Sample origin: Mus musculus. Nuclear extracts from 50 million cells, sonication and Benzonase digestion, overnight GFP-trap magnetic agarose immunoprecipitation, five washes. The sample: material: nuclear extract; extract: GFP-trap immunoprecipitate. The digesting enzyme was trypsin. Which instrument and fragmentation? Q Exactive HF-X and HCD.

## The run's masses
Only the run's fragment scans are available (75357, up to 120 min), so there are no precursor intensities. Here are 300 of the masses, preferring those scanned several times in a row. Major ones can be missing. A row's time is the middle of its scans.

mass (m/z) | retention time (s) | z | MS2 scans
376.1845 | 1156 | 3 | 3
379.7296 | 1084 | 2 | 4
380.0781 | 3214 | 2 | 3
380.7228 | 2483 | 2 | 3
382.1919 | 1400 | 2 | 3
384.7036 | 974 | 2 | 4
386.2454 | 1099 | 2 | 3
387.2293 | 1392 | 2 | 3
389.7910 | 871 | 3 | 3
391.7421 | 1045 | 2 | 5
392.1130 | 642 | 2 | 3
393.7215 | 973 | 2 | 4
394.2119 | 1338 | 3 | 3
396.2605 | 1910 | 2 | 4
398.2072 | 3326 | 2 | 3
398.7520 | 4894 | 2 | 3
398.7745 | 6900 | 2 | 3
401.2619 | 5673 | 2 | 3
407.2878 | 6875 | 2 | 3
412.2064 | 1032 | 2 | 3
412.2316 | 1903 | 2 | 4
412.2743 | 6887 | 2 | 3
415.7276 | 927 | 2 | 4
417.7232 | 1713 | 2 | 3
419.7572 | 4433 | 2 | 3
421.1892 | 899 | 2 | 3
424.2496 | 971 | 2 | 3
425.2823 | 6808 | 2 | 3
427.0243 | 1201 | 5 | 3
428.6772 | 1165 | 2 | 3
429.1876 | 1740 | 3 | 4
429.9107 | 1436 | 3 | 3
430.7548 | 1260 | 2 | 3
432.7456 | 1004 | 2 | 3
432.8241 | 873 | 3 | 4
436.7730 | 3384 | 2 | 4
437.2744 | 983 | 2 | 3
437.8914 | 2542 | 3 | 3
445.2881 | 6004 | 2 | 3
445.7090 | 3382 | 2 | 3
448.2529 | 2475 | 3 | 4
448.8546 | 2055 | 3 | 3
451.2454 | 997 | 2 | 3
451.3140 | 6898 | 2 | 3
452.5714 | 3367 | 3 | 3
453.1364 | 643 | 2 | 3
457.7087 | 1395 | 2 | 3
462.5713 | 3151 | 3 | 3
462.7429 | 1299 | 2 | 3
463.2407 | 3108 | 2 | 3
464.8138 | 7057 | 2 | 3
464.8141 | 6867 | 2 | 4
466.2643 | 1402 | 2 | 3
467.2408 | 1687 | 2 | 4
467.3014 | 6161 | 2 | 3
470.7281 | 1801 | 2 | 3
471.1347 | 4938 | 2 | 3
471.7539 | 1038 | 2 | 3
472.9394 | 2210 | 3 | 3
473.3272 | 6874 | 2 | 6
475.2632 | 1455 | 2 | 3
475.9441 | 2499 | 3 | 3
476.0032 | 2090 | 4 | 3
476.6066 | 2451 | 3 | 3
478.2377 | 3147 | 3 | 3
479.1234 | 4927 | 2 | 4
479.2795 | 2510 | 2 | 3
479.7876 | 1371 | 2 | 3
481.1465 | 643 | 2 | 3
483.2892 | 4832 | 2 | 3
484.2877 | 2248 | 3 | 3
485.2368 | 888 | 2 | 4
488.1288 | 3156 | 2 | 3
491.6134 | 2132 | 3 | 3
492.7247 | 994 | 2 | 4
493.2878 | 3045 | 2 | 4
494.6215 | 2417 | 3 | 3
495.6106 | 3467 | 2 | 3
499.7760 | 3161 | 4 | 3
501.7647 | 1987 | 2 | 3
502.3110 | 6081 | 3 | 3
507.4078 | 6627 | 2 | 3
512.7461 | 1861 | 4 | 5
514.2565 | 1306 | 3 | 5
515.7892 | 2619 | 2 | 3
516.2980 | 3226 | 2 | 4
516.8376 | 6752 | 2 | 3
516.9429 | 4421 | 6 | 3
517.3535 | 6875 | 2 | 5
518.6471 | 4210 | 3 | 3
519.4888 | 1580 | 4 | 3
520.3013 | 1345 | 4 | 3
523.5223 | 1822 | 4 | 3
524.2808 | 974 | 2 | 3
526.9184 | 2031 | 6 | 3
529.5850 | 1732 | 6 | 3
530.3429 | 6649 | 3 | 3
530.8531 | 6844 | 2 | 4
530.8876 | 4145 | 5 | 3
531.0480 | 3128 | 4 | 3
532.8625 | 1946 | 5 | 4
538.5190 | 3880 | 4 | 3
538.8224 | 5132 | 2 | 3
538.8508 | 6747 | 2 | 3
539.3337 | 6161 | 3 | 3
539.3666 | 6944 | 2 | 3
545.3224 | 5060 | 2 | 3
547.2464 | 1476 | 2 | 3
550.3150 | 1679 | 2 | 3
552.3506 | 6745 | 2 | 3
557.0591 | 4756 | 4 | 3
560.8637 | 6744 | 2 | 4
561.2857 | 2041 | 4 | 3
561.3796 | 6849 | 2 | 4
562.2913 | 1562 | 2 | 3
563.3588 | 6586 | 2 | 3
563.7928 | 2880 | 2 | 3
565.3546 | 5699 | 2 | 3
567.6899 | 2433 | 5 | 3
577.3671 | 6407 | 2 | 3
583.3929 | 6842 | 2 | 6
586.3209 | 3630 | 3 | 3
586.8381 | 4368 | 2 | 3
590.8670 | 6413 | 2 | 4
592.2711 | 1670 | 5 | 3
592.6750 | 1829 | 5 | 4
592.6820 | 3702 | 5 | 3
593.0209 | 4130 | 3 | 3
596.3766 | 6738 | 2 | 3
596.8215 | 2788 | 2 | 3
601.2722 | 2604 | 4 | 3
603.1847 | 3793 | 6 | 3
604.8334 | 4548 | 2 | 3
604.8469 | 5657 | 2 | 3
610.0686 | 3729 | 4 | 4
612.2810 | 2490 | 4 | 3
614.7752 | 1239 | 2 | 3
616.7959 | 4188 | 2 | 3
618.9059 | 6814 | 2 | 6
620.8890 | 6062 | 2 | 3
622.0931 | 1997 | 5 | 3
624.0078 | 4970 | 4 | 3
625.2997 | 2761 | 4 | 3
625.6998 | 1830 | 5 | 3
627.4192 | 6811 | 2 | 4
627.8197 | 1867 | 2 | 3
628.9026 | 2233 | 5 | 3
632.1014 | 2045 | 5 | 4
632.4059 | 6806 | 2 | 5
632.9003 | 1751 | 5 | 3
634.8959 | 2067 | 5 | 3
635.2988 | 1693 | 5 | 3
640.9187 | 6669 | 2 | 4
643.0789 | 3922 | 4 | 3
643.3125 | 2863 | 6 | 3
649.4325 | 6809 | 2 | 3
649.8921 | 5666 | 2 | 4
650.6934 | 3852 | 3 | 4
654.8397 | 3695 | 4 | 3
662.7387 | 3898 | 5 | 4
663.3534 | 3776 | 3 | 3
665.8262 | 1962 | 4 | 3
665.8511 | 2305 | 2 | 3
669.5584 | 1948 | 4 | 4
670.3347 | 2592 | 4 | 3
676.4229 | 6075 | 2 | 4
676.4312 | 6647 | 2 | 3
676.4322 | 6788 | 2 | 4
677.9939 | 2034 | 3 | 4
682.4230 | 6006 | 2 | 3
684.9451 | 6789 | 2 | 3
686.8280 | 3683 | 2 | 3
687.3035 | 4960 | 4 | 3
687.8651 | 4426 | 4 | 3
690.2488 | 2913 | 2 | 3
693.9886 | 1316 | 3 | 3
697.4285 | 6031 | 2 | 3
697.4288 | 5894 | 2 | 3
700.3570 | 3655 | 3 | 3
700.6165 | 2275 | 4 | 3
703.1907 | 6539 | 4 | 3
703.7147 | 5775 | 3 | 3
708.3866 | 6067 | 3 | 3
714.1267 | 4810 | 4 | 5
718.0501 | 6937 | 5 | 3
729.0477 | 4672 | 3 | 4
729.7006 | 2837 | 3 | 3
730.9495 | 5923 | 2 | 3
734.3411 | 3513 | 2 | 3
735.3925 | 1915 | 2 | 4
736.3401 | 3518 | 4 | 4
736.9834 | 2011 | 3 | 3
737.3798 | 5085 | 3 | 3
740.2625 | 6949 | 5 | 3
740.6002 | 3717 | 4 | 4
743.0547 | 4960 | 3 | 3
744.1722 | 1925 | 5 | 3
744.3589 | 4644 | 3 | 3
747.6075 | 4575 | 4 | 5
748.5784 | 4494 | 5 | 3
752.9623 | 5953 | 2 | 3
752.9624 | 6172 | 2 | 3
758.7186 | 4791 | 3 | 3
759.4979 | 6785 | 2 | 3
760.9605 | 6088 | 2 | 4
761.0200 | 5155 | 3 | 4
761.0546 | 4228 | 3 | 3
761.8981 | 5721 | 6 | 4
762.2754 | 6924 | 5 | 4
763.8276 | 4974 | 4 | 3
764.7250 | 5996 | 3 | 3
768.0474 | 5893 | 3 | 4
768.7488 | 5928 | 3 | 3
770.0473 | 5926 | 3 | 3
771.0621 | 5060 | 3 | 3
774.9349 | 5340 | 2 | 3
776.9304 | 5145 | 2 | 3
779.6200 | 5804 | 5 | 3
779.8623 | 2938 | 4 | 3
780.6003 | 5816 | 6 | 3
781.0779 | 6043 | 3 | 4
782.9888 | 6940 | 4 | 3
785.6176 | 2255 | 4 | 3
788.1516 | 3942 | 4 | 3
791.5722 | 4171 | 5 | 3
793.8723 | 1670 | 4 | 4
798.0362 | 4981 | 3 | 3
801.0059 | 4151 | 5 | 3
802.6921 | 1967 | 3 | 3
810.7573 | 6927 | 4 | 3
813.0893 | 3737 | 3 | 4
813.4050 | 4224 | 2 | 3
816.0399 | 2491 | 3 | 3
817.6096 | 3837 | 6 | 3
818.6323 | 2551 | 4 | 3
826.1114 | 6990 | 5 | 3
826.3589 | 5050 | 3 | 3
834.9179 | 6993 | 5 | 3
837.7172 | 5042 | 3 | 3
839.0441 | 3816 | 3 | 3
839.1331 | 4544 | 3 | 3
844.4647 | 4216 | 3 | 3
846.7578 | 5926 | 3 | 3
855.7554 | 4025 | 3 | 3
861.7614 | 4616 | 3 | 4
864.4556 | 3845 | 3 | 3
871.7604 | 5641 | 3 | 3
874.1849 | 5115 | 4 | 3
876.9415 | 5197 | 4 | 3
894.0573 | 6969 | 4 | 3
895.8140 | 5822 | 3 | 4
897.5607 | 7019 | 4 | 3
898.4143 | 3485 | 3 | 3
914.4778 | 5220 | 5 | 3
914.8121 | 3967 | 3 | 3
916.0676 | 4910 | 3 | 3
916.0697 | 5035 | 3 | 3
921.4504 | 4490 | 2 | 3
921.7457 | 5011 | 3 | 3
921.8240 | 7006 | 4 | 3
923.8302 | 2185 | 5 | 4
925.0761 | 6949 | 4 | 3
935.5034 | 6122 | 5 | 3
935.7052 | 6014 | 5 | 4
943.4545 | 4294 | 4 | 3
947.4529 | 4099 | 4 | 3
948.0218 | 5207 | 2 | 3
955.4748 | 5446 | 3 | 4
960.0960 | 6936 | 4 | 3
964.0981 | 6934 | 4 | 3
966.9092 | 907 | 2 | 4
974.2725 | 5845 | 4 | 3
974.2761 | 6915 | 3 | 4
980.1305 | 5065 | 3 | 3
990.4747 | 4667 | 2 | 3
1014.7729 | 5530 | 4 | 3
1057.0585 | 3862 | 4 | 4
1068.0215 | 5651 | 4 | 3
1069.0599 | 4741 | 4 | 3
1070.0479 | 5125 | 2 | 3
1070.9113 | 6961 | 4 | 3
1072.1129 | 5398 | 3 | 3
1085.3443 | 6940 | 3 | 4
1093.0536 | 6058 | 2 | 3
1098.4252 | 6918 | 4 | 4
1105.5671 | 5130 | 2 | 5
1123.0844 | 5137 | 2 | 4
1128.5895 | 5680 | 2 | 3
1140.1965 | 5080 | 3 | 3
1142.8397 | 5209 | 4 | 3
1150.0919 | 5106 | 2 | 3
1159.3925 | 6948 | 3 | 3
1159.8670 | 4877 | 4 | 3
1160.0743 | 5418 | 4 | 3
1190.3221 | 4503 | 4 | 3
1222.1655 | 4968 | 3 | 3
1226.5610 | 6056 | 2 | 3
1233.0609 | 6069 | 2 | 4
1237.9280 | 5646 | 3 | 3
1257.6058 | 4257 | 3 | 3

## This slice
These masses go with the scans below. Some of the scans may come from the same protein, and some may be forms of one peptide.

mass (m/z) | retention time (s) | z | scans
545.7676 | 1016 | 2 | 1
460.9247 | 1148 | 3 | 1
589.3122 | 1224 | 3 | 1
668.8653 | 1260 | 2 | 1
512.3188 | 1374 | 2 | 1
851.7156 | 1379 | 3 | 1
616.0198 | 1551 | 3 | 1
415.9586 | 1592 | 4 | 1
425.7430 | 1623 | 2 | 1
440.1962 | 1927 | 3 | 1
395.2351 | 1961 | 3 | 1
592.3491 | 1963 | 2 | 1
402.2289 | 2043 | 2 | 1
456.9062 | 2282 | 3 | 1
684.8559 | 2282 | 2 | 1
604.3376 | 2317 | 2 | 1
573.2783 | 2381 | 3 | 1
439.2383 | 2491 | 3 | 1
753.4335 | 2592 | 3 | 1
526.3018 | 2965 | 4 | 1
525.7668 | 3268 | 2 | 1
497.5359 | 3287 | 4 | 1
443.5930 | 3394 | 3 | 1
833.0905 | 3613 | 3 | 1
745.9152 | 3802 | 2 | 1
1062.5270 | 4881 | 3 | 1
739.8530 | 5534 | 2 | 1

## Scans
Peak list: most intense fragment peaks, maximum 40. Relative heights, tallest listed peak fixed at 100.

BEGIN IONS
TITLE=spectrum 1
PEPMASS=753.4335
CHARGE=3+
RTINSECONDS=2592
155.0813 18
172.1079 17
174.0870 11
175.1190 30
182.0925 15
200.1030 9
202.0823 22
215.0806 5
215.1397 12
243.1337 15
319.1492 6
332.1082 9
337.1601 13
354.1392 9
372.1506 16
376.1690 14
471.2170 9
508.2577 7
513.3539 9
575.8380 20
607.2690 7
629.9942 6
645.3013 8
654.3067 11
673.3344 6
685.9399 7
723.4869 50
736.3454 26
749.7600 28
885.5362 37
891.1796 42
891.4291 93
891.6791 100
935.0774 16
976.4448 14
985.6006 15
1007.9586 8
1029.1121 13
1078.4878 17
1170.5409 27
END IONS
Putative IDs:
- NSSTVVVSDKYNLKPIPLKR - 0.90
Peak labels: 175.1190 [y1] | 513.3539 [y4] | 723.4869 [y6] | 885.5362 [y15++] | 935.0774 [y16++] | 985.6006 [y17++] | 1029.1121 [y18++] | 202.0823 [b2] | 372.1506 [b4-H2O] | 471.2170 [b5-H2O] | 174.0870 [a2]

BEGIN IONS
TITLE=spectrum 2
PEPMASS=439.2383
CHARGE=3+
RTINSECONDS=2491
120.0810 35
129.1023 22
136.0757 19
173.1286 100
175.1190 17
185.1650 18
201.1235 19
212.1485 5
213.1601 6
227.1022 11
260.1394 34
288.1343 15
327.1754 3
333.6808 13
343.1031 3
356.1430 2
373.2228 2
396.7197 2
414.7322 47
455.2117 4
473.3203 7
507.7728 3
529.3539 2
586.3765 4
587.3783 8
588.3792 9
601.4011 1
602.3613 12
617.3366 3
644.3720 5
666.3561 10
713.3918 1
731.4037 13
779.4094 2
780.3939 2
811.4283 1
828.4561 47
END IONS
Putative IDs:
- TVTWPEEGKLR - 0.99
Peak labels: 175.1190 [y1] | 473.3203 [y4] | 602.3613 [y5] | 731.4037 [y6] | 828.4561 [y7] | 414.7322 [y7++] | 507.7728 [y8++] | 201.1235 [b2] | 713.3918 [y6-H2O] | 811.4283 [y7-NH3] | 173.1286 [a2] | 227.1022 [int. PE] | 260.1394 [int. TW-CO] | 288.1343 [int. TW] | 356.1430 [int. PEE]

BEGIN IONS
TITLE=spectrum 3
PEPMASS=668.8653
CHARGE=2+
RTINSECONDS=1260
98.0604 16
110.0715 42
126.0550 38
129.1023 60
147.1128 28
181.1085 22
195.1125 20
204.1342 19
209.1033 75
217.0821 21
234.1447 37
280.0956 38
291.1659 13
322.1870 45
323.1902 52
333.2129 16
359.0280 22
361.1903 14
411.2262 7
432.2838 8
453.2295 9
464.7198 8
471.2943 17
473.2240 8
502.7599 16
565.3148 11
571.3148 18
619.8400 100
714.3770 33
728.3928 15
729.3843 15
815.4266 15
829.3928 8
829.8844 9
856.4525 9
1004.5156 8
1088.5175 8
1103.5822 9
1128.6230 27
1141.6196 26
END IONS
Putative IDs:
- HAKEVQPDVVSK - 0.99
Peak labels: 147.1128 [y1] | 234.1447 [y2] | 333.2129 [y3] | 432.2838 [y4] | 1128.6230 [y10] | 209.1033 [b2] | 565.3148 [b5] | 453.2295 [b8++] | 1004.5156 [b9] | 502.7599 [b9++] | 1103.5822 [b10] | 129.1023 [y1-H2O] | 181.1085 [a2] | 411.2262 [int. PDVV] | 110.0715 [imm H]

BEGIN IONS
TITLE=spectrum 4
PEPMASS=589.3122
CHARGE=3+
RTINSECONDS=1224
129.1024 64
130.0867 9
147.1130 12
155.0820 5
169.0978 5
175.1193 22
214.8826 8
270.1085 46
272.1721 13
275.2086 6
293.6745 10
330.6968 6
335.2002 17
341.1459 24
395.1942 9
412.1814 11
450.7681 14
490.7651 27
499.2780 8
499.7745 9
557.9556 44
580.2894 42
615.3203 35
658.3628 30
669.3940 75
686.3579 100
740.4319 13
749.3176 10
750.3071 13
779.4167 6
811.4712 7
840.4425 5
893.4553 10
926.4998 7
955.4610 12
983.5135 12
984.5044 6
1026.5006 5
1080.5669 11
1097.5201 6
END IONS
Putative IDs:
- RQSATAAPGDAAPPAEKK - 0.99
Peak labels: 147.1130 [y1] | 275.2086 [y2] | 669.3940 [y6] | 335.2002 [y6++] | 740.4319 [y7] | 811.4712 [y8] | 926.4998 [y9] | 983.5135 [y10] | 1080.5669 [y11] | 615.3203 [b6] | 686.3579 [b7] | 840.4425 [b9] | 955.4610 [b10] | 1026.5006 [b11] | 1097.5201 [b12] | 129.1024 [y1-H2O] | 130.0867 [y1-NH3] | 658.3628 [a7] | 155.0820 [int. PG] | 169.0978 [int. AP] | 270.1085 [int. PGD] | 341.1459 [int. APGD] | 395.1942 [int. PPAE] | 412.1814 [int. PGDAA]

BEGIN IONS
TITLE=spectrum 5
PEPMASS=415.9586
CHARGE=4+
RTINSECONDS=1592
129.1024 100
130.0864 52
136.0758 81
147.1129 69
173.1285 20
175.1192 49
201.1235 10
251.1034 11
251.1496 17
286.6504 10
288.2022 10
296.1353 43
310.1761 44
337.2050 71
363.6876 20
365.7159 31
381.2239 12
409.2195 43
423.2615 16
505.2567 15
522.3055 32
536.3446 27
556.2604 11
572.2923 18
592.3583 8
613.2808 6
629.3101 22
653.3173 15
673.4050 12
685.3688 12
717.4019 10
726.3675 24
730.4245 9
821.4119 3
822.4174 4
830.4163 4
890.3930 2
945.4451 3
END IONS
Putative IDs:
- GGPMRGGPGPAPGPYHR - 0.90
Peak labels: 175.1192 [y1] | 572.2923 [y4] | 286.6504 [y4++] | 629.3101 [y5] | 726.3675 [y6] | 363.6876 [y6++] | 556.2604 [b6] | 613.2808 [b7] | 136.0758 [imm Y]

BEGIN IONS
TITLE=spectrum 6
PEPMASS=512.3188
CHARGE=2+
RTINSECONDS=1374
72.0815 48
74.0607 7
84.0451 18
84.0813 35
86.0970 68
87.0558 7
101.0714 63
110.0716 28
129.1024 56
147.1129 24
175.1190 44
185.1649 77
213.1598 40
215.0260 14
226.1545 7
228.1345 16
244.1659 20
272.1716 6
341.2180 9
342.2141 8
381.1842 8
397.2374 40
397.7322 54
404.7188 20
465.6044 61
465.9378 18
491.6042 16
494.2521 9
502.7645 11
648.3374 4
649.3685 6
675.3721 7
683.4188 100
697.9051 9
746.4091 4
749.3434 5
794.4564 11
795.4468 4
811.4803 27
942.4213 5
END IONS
Putative IDs:
- IVQPSRPVK - 0.80
Peak labels: 147.1129 [y1] | 683.4188 [y6] | 342.2141 [y6++] | 811.4803 [y7] | 213.1598 [b2] | 341.2180 [b3] | 129.1024 [y1-H2O] | 794.4564 [y7-NH3] | 397.2374 [y7-H2O++] | 397.7322 [y7-NH3++] | 185.1649 [a2] | 228.1345 [int. VQ] | 72.0815 [imm V] | 84.0451 [imm Q-NH3] | 84.0813 [imm K-NH3] | 86.0970 [imm L/I] | 101.0714 [imm Q]

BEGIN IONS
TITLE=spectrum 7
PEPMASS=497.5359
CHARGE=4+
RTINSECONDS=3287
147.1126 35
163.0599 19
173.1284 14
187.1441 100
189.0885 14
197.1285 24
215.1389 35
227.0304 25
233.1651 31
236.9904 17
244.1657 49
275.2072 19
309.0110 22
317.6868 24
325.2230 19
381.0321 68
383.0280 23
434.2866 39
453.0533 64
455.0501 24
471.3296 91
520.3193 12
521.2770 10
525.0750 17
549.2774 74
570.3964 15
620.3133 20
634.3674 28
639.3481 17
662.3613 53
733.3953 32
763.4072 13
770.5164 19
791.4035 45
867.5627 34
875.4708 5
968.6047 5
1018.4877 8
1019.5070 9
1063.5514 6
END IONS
Putative IDs:
- FRSTGLELDTPSLVPVKK - 0.99
Peak labels: 147.1126 [y1] | 275.2072 [y2] | 471.3296 [y4] | 570.3964 [y5] | 770.5164 [y7] | 867.5627 [y8] | 434.2866 [y8++] | 968.6047 [y9] | 549.2774 [b5] | 662.3613 [b6] | 791.4035 [b7] | 1019.5070 [b9] | 634.3674 [a6] | 763.4072 [a7] | 325.2230 [int. PVK]

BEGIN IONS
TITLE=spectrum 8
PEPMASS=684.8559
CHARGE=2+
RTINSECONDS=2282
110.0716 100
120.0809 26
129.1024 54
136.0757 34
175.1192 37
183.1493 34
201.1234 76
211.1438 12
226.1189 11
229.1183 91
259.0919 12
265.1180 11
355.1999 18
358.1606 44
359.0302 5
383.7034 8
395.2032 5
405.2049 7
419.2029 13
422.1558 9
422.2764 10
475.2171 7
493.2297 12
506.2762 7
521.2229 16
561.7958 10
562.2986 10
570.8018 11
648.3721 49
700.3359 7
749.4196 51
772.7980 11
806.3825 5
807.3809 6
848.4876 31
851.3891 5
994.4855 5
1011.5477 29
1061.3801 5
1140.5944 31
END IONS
Putative IDs:
- VEEYVTPEKFK - 0.99
Peak labels: 422.2764 [y3] | 648.3721 [y5] | 749.4196 [y6] | 848.4876 [y7] | 1011.5477 [y8] | 506.2762 [y8++] | 1140.5944 [y9] | 570.8018 [y9++] | 229.1183 [b2] | 358.1606 [b3] | 521.2229 [b4] | 129.1024 [y1-H2O] | 561.7958 [y9-H2O++] | 201.1234 [a2] | 493.2297 [a4] | 259.0919 [int. EE] | 355.1999 [int. PEK] | 422.1558 [int. EEY] | 120.0809 [imm F] | 136.0757 [imm Y] | 562.2986 [y9-H2O++ iso1]

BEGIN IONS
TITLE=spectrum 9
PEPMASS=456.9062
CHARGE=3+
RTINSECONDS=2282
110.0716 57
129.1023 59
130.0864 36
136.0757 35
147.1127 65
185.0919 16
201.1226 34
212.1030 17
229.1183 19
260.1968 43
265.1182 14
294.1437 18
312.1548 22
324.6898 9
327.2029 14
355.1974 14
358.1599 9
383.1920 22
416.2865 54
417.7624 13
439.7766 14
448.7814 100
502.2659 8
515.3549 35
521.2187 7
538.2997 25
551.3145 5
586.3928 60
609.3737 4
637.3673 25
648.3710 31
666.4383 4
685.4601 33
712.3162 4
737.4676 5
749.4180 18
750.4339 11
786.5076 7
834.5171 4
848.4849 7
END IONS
The same neutral mass as scan 8, at another charge and at about the same time. The peaks in common include that scan's b2, b3, b4, y5, y6 and y7.
Putative IDs:
- VEEYVTPEKFK - 0.99
Peak labels: 147.1127 [y1] | 551.3145 [y4] | 648.3710 [y5] | 324.6898 [y5++] | 749.4180 [y6] | 848.4849 [y7] | 229.1183 [b2] | 358.1599 [b3] | 521.2187 [b4] | 129.1023 [y1-H2O] | 130.0864 [y1-NH3] | 201.1226 [a2] | 355.1974 [int. PEK] | 502.2659 [int. PEKF] | 136.0757 [imm Y]

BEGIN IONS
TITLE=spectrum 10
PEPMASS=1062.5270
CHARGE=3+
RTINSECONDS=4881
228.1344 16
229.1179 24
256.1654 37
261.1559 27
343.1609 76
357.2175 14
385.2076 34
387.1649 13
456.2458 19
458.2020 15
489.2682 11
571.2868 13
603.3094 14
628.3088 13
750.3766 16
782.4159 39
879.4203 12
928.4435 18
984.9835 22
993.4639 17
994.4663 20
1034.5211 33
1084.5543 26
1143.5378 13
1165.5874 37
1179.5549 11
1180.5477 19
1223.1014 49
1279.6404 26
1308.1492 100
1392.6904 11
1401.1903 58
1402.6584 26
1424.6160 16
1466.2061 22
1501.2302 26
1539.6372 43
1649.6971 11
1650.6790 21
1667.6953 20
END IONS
Putative IDs:
- AIAEWGLDYVVLTSVDRDDVADGGAEHIAK - 0.90
Peak labels: 782.4159 [y8] | 928.4435 [y18++] | 984.9835 [y19++] | 1034.5211 [y20++] | 1165.5874 [y22++] | 1223.1014 [y23++] | 1279.6404 [y24++] | 1308.1492 [y25++] | 1401.1903 [y26++] | 1501.2302 [y28++] | 256.1654 [b3] | 385.2076 [b4] | 571.2868 [b5] | 628.3088 [b6] | 229.1179 [int. LD] | 343.1609 [int. VADG] | 387.1649 [int. AEW]

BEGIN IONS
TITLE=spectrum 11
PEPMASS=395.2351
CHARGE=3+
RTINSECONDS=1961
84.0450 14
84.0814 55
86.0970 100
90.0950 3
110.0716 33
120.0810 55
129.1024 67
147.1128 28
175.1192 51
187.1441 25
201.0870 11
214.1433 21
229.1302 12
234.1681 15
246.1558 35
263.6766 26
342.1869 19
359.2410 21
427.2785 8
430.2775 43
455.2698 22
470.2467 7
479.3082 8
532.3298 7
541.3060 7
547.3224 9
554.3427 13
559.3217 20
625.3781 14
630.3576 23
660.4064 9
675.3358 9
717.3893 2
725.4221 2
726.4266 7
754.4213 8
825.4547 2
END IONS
Putative IDs:
- ANRIVAEAIAR - 0.99
Peak labels: 175.1192 [y1] | 246.1558 [y2] | 359.2410 [y3] | 430.2775 [y4] | 559.3217 [y5] | 630.3576 [y6] | 342.1869 [b3] | 455.2698 [b4] | 554.3427 [b5] | 625.3781 [b6] | 754.4213 [b7] | 825.4547 [b8] | 229.1302 [y2-NH3] | 541.3060 [y5-H2O] | 427.2785 [a4] | 726.4266 [a7] | 201.0870 [int. AE] | 84.0450 [imm E-H2O] | 86.0970 [imm L/I]

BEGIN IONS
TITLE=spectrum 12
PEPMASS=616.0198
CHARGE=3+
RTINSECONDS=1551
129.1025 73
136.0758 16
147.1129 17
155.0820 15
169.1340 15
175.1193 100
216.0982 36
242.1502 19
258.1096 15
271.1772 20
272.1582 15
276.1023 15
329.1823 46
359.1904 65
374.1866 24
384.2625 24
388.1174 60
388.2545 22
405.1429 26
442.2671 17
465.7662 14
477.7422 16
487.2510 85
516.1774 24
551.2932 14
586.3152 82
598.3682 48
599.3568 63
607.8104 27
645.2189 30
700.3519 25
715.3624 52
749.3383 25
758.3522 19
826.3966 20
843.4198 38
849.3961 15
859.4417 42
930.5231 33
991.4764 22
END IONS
Putative IDs:
- KYKPLNTAPNTTKEIK - 0.60
Peak labels: 147.1129 [y1] | 930.5231 [y8] | 465.7662 [y8++] | 129.1025 [y1-H2O] | 136.0758 [imm Y]

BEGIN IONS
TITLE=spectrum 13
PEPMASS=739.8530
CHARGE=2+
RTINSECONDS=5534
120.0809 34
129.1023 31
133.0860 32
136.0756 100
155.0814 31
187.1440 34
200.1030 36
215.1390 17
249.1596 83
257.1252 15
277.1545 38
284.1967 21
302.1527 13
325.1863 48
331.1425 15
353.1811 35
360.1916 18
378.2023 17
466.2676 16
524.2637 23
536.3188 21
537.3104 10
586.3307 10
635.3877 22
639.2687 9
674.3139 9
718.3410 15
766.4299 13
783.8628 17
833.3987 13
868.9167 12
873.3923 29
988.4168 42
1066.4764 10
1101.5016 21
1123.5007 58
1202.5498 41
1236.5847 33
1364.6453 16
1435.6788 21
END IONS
Putative IDs:
- YLTLDSFDAMFR - 0.90
Peak labels: 524.2637 [y4] | 873.3923 [y7] | 988.4168 [y8] | 1101.5016 [y9] | 1202.5498 [y10] | 277.1545 [b2] | 378.2023 [b3] | 360.1916 [b3-H2O] | 249.1596 [a2] | 187.1440 [int. LT-CO] | 215.1390 [int. LT] | 120.0809 [imm F] | 136.0756 [imm Y]

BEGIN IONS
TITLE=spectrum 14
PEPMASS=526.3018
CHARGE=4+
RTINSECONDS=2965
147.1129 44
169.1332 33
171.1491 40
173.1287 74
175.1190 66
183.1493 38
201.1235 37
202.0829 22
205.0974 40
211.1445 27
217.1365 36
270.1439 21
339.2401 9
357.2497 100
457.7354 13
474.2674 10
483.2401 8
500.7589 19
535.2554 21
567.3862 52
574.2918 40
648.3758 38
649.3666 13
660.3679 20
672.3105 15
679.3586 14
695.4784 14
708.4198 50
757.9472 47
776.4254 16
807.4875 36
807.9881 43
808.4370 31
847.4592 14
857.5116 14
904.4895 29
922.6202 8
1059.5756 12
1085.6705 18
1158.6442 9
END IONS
Against scan 1, the neutral mass is about 156.10 Da lighter. Shared peaks include that scan's b2. Moved by the same mass, divided by the ion's charge: scan 1's y4 to 357.2497 (y3 here), y6 to 567.3862 (y5 here), y15++ to 807.4875 (y14++ here).
Putative IDs:
- NSSTVVVSDKYNLKPIPLK - 0.99
Peak labels: 147.1129 [y1] | 357.2497 [y3] | 567.3862 [y5] | 695.4784 [y6] | 922.6202 [y8] | 1085.6705 [y9] | 708.4198 [y12++] | 757.9472 [y13++] | 807.4875 [y14++] | 202.0829 [b2] | 339.2401 [y3-H2O] | 500.7589 [b10-NH3++] | 807.9881 [y14++ iso1]

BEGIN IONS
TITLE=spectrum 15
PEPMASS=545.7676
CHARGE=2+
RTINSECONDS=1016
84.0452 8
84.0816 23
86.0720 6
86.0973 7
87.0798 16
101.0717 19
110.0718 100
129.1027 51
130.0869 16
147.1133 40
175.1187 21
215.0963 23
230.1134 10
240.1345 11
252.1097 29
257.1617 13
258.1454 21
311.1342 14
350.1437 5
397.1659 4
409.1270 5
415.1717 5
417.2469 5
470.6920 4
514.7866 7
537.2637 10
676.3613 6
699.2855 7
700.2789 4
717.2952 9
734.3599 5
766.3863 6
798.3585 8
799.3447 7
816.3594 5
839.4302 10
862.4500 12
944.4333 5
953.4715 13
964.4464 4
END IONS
Putative IDs:
- HNYQSSVQK - 0.99
Peak labels: 147.1133 [y1] | 676.3613 [y6] | 839.4302 [y7] | 953.4715 [y8] | 252.1097 [b2] | 415.1717 [b3] | 717.2952 [b6] | 816.3594 [b7] | 944.4333 [b8] | 129.1027 [y1-H2O] | 130.0869 [y1-NH3] | 257.1617 [y2-H2O] | 258.1454 [y2-NH3] | 397.1659 [b3-H2O] | 699.2855 [b6-H2O] | 700.2789 [b6-NH3] | 350.1437 [b6-H2O++] | 798.3585 [b7-H2O] | 799.3447 [b7-NH3] | 537.2637 [p-NH3++] | 84.0452 [imm Q-NH3] | 84.0816 [imm K-NH3] | 101.0717 [imm Q] | 110.0718 [imm H]

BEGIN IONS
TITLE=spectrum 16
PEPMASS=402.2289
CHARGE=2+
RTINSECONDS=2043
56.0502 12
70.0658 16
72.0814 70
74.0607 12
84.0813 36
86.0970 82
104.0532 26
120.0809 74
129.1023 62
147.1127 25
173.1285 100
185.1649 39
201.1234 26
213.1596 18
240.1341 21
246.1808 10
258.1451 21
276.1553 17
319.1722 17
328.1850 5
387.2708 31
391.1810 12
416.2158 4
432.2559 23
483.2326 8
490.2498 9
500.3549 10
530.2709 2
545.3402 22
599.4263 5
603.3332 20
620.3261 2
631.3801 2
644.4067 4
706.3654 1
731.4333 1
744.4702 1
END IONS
Putative IDs:
- SLLVDEK - 0.99
Peak labels: 147.1127 [y1] | 276.1553 [y2] | 391.1810 [y3] | 490.2498 [y4] | 603.3332 [y5] | 201.1234 [b2] | 129.1023 [y1-H2O] | 258.1451 [y2-H2O] | 173.1285 [a2] | 185.1649 [int. LV-CO] | 213.1596 [int. LV] | 328.1850 [int. LVD] | 72.0814 [imm V] | 84.0813 [imm K-NH3] | 86.0970 [imm L/I]
Another precursor seems to contribute: ASVLLGSR, 2+, precursor 401.74. Ions: 319.1722 [y3] | 432.2559 [y4] | 545.3402 [y5] | 644.4067 [y6]

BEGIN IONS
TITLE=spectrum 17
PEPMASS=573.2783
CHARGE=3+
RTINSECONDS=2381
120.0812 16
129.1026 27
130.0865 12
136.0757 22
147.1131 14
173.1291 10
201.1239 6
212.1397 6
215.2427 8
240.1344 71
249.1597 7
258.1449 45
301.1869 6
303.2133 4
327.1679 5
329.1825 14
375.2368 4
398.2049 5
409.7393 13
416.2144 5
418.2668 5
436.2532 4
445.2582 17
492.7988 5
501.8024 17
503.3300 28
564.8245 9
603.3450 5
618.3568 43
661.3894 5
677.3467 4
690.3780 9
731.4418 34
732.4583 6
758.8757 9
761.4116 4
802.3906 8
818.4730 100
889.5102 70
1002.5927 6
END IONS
Putative IDs:
- NSYEREMFDKASLK - 0.90
Peak labels: 147.1131 [y1] | 418.2668 [y4] | 661.3894 [y6] | 677.3467 [y11++] | 758.8757 [y12++] | 802.3906 [y13++] | 129.1026 [y1-H2O] | 130.0865 [y1-NH3] | 201.1239 [y4-NH3++] | 120.0812 [imm F] | 136.0757 [imm Y]

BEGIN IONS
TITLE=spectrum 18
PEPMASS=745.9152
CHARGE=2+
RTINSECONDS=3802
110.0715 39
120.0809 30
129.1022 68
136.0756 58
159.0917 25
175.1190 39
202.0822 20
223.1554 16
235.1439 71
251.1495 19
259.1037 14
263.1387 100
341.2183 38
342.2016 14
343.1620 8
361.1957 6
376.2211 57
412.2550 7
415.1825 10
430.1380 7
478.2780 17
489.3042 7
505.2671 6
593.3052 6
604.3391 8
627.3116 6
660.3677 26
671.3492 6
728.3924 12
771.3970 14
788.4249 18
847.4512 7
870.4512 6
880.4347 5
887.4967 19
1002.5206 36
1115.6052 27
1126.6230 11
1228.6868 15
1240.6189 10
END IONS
Putative IDs:
- VYLLDVQGNITQK - 0.99
Peak labels: 660.3677 [y6] | 788.4249 [y7] | 887.4967 [y8] | 1228.6868 [y11] | 263.1387 [b2] | 376.2211 [b3] | 489.3042 [b4] | 604.3391 [b5] | 1002.5206 [b9] | 1115.6052 [b10] | 129.1022 [y1-H2O] | 771.3970 [y7-NH3] | 235.1439 [a2] | 342.2016 [int. LLD] | 343.1620 [int. DVQ] | 505.2671 [int. YLLD] | 136.0756 [imm Y]

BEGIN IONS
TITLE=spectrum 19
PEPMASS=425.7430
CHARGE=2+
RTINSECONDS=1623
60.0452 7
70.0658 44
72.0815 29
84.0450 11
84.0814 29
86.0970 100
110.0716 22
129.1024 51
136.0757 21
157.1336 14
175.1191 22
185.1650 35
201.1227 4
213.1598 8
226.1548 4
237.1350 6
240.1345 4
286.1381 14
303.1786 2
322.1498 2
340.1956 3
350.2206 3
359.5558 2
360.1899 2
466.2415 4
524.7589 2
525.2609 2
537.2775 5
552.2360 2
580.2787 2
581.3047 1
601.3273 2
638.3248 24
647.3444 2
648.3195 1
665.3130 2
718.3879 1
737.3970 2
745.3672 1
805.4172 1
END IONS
Putative IDs:
- LVTAYQR - 0.99
Peak labels: 175.1191 [y1] | 303.1786 [y2] | 466.2415 [y3] | 537.2775 [y4] | 638.3248 [y5] | 737.3970 [y6] | 213.1598 [b2] | 185.1650 [a2] | 201.1227 [int. VT] | 72.0815 [imm V] | 84.0450 [imm Q-NH3] | 86.0970 [imm L/I] | 136.0757 [imm Y]

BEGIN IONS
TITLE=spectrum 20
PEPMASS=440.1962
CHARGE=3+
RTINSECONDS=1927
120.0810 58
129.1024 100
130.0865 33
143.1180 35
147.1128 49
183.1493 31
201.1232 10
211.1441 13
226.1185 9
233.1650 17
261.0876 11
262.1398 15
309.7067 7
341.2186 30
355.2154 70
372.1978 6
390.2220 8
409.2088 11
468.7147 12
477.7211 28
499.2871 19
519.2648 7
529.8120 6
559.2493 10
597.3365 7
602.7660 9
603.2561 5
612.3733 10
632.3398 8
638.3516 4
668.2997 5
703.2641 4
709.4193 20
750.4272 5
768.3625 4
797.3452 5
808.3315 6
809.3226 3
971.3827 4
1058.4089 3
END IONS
Relative to scan 17, the neutral mass is about 399.25 Da lighter. The peaks in common include scan 17's y1. Moved by the same mass, divided by the ion's charge: scan 17's y6 to 262.1398 (y2 here), y11++ to 477.7211 (y7++ here), y12++ to 559.2493 (y8++ here), y13++ to 602.7660 (y9++ here).
Putative IDs:
- NSYEREMFDK - 0.99
Peak labels: 147.1128 [y1] | 262.1398 [y2] | 409.2088 [y3] | 477.7211 [y7++] | 559.2493 [y8++] | 602.7660 [y9++] | 129.1024 [y1-H2O] | 130.0865 [y1-NH3] | 468.7147 [y7-H2O++] | 120.0810 [imm F]

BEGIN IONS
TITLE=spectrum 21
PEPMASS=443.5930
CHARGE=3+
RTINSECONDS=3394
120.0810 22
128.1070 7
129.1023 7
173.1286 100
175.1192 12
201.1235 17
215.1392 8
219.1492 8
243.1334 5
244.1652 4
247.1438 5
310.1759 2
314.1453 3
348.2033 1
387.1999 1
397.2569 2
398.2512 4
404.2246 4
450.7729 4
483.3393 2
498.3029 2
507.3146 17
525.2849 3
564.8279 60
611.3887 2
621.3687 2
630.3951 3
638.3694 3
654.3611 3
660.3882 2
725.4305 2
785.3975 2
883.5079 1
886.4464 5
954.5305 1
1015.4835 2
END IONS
Putative IDs:
- SIDLNRLITQR - 0.99
Peak labels: 175.1192 [y1] | 404.2246 [y3] | 630.3951 [y5] | 450.7729 [y7++] | 507.3146 [y8++] | 564.8279 [y9++] | 621.3687 [y10++] | 201.1235 [b2] | 387.1999 [y3-NH3] | 883.5079 [y7-NH3] | 173.1286 [a2] | 215.1392 [int. IT]
Another precursor seems to contribute: SIIETMEQHLK, 3+, precursor 443.57. Ions: 397.2569 [y3] | 654.3611 [y5] | 785.3975 [y6] | 886.4464 [y7] | 1015.4835 [y8]

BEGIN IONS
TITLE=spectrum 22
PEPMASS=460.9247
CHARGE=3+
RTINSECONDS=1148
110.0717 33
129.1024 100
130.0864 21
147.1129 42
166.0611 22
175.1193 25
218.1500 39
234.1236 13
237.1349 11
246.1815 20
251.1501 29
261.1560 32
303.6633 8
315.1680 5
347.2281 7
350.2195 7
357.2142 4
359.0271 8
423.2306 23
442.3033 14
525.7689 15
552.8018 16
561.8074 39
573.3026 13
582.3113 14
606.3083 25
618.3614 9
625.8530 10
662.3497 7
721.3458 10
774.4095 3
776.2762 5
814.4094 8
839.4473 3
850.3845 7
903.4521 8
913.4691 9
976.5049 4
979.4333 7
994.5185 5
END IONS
Putative IDs:
- IHVKEGERVDAK - 0.99
Peak labels: 147.1129 [y1] | 218.1500 [y2] | 774.4095 [y7] | 903.4521 [y8] | 423.2306 [y11+++] | 251.1501 [b2] | 350.2195 [b3] | 582.3113 [b10++] | 129.1024 [y1-H2O] | 130.0864 [y1-NH3] | 315.1680 [y3-H2O] | 573.3026 [b10-H2O++] | 357.2142 [int. VKE] | 110.0717 [imm H]

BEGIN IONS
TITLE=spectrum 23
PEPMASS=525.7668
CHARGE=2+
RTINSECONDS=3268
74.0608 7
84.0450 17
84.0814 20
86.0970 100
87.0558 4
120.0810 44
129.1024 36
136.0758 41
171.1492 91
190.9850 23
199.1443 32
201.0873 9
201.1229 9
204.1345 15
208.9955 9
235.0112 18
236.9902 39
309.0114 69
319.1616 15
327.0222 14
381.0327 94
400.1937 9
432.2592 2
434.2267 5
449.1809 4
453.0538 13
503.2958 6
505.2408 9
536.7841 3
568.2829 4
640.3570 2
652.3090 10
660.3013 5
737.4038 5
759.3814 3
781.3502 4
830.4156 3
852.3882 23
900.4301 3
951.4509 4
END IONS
Putative IDs:
- VVAEFWDGK - 0.99
Peak labels: 204.1345 [y2] | 319.1616 [y3] | 505.2408 [y4] | 652.3090 [y5] | 781.3502 [y6] | 852.3882 [y7] | 951.4509 [y8] | 199.1443 [b2] | 129.1024 [y1-H2O] | 171.1492 [a2] | 449.1809 [int. FWD] | 84.0450 [imm E-H2O] | 84.0814 [imm K-NH3] | 120.0810 [imm F]

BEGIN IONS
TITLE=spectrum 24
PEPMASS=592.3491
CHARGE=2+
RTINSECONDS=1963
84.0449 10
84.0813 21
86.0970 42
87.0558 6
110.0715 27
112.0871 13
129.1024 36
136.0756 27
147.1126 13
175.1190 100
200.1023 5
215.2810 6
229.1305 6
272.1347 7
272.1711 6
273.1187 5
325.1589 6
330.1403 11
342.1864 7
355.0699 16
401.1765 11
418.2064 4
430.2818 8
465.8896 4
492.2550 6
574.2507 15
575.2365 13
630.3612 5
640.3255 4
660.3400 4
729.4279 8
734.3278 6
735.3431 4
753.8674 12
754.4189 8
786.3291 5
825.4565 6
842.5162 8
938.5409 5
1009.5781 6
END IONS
The same neutral mass as scan 11, at another charge and at about the same time. Shared peaks include that scan's b3, b7, b8, y1, y4 and y6.
Putative IDs:
- ANRIVAEAIAR - 0.99
Peak labels: 175.1190 [y1] | 430.2818 [y4] | 630.3612 [y6] | 729.4279 [y7] | 842.5162 [y8] | 342.1864 [b3] | 754.4189 [b7] | 825.4565 [b8] | 938.5409 [b9] | 1009.5781 [b10] | 229.1305 [y2-NH3] | 325.1589 [b3-NH3] | 84.0449 [imm E-H2O] | 86.0970 [imm L/I] | 87.0558 [imm N] | 112.0871 [imm R-NH3]

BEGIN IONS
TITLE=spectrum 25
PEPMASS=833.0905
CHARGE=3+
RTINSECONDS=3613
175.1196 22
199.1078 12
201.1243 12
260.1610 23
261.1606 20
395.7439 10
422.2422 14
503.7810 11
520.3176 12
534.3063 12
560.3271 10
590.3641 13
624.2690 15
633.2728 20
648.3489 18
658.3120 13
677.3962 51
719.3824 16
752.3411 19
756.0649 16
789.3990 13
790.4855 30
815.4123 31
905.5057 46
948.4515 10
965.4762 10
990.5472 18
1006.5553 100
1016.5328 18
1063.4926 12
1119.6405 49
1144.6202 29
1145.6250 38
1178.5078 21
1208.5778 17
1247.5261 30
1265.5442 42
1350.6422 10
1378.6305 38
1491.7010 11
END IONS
Putative IDs:
- RYTLNADNDDSLLTDISSSKLR - 0.99
Peak labels: 175.1196 [y1] | 590.3641 [y5] | 677.3962 [y6] | 790.4855 [y7] | 395.7439 [y7++] | 905.5057 [y8] | 1006.5553 [y9] | 503.7810 [y9++] | 1119.6405 [y10] | 560.3271 [y10++] | 534.3063 [b4] | 648.3489 [b5] | 719.3824 [b6] | 948.4515 [b8] | 1063.4926 [b9] | 1178.5078 [b10] | 1265.5442 [b11] | 633.2728 [b11++] | 1378.6305 [b12] | 1491.7010 [b13] | 1247.5261 [b11-H2O] | 624.2690 [b11-H2O++] | 201.1243 [int. SL]

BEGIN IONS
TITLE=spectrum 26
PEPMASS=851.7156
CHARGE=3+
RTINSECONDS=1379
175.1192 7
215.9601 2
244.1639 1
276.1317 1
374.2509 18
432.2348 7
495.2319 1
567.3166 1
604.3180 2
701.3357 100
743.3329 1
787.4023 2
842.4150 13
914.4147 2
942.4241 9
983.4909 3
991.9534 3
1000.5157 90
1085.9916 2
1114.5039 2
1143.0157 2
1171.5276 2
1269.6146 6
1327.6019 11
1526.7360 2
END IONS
Putative IDs:
- GGPGGGGMVGGGGHRPHEGPGGSMGSGHR - 0.90
Peak labels: 175.1192 [y1] | 942.4241 [y10] | 991.9534 [y21++] | 1085.9916 [y23++] | 1114.5039 [y24++] | 1143.0157 [y25++] | 1171.5276 [y26++]

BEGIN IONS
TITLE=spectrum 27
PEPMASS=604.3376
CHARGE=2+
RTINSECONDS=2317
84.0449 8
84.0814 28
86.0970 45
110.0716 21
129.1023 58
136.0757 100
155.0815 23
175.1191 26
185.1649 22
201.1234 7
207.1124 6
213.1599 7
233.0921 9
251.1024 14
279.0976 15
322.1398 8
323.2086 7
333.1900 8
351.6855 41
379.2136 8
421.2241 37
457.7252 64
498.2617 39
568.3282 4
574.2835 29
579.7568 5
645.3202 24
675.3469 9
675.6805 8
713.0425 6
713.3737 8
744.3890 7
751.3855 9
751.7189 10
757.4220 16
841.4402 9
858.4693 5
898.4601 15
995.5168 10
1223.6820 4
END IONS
Putative IDs:
- VLPGPVAPENSK - 0.99
Peak labels: 574.2835 [y5] | 645.3202 [y6] | 744.3890 [y7] | 841.4402 [y8] | 421.2241 [y8++] | 898.4601 [y9] | 995.5168 [y10] | 498.2617 [y10++] | 213.1599 [b2] | 129.1023 [y1-H2O] | 185.1649 [a2] | 84.0449 [imm E-H2O] | 84.0814 [imm K-NH3] | 86.0970 [imm L/I]

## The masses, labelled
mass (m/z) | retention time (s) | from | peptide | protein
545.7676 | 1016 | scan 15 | HNYQSSVQK | Esco2
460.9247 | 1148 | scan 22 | IHVKEGERVDAK | Cyfip1
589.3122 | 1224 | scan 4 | RQSATAAPGDAAPPAEKK | Ppp1r10
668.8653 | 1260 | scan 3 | HAKEVQPDVVSK | Lias
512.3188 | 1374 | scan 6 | IVQPSRPVK (uncertain) | Chd8, if the peptide is right
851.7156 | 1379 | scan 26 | GGPGGGGMVGGGGHRPHEGPGGSMGSGHR | Ppp1r10
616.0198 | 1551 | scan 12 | KYKPLNTAPNTTKEIK (uncertain) | Ppp1r10, if the peptide is right
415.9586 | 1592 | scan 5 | GGPMRGGPGPAPGPYHR | Ppp1r10
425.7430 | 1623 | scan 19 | LVTAYQR | Chd8
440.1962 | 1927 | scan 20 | NSYEREMFDK | Chd8 (or a close relative)
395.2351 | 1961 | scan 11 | ANRIVAEAIAR | Chd8
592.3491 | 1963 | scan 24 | ANRIVAEAIAR | Chd8
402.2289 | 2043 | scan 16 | SLLVDEK | Esco2
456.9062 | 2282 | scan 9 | VEEYVTPEKFK | Lias
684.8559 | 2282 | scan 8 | VEEYVTPEKFK | Lias
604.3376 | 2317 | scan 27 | VLPGPVAPENSK | Chd8
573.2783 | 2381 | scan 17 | NSYEREMFDKASLK | Chd8 (or a close relative)
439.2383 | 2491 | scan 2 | TVTWPEEGKLR | Ppp1r10
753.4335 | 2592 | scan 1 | NSSTVVVSDKYNLKPIPLKR | Ppp1r10
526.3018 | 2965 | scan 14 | NSSTVVVSDKYNLKPIPLK | Ppp1r10
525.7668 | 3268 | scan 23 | VVAEFWDGK | Esco2
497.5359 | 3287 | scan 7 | FRSTGLELDTPSLVPVKK | Ppp1r10
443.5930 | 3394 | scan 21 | SIDLNRLITQR | Cyfip1 (or a close relative)
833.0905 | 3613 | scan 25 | RYTLNADNDDSLLTDISSSKLR | Esco2
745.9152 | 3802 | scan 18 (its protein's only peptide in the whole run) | VYLLDVQGNITQK | Vps41 (rests on one peptide)
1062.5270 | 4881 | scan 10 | AIAEWGLDYVVLTSVDRDDVADGGAEHIAK | Lias
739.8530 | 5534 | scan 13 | YLTLDSFDAMFR | Cyfip1

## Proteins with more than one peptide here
- Scans 1, 2, 4, 5, 7, 14 and 26: 7 peptides of Serine/threonine-protein phosphatase 1 regulatory subunit 10 (Ppp1r10, Q80W00). These scans cover residues 208-262, 398-408, 689-705 and 738-766 of its 888 residues. Scan 12 may belong here too.
- Scans 3, 8, 9 and 10: 3 peptides of Lipoyl synthase, mitochondrial (Lias, Q99M04). These scans cover residues 165-194, 263-274 and 318-328 of its 373 residues.
- Scans 11, 17, 19, 20, 24 and 27: 5 peptides of Chromodomain-helicase-DNA-binding protein 8 (Chd8, Q09XV5). These scans cover residues 463-473, 1263-1276, 1754-1760 and 2407-2418 of its 2582 residues. 2 of the peptides could also come from a close relative. Scan 6 may belong here too.
- Scans 13, 21 and 22: 3 peptides of Cytoplasmic FMR1-interacting protein 1 (Cyfip1, Q7TMB8). These scans cover residues 761-771, 815-826 and 1035-1046 of its 1253 residues. 1 of the peptides could also come from a close relative.
- Scans 15, 16, 23 and 25: 4 peptides of N-acetyltransferase ESCO2 (Esco2, Q8CIB9). These scans cover residues 12-33, 46-54, 261-267 and 425-433 of its 592 residues.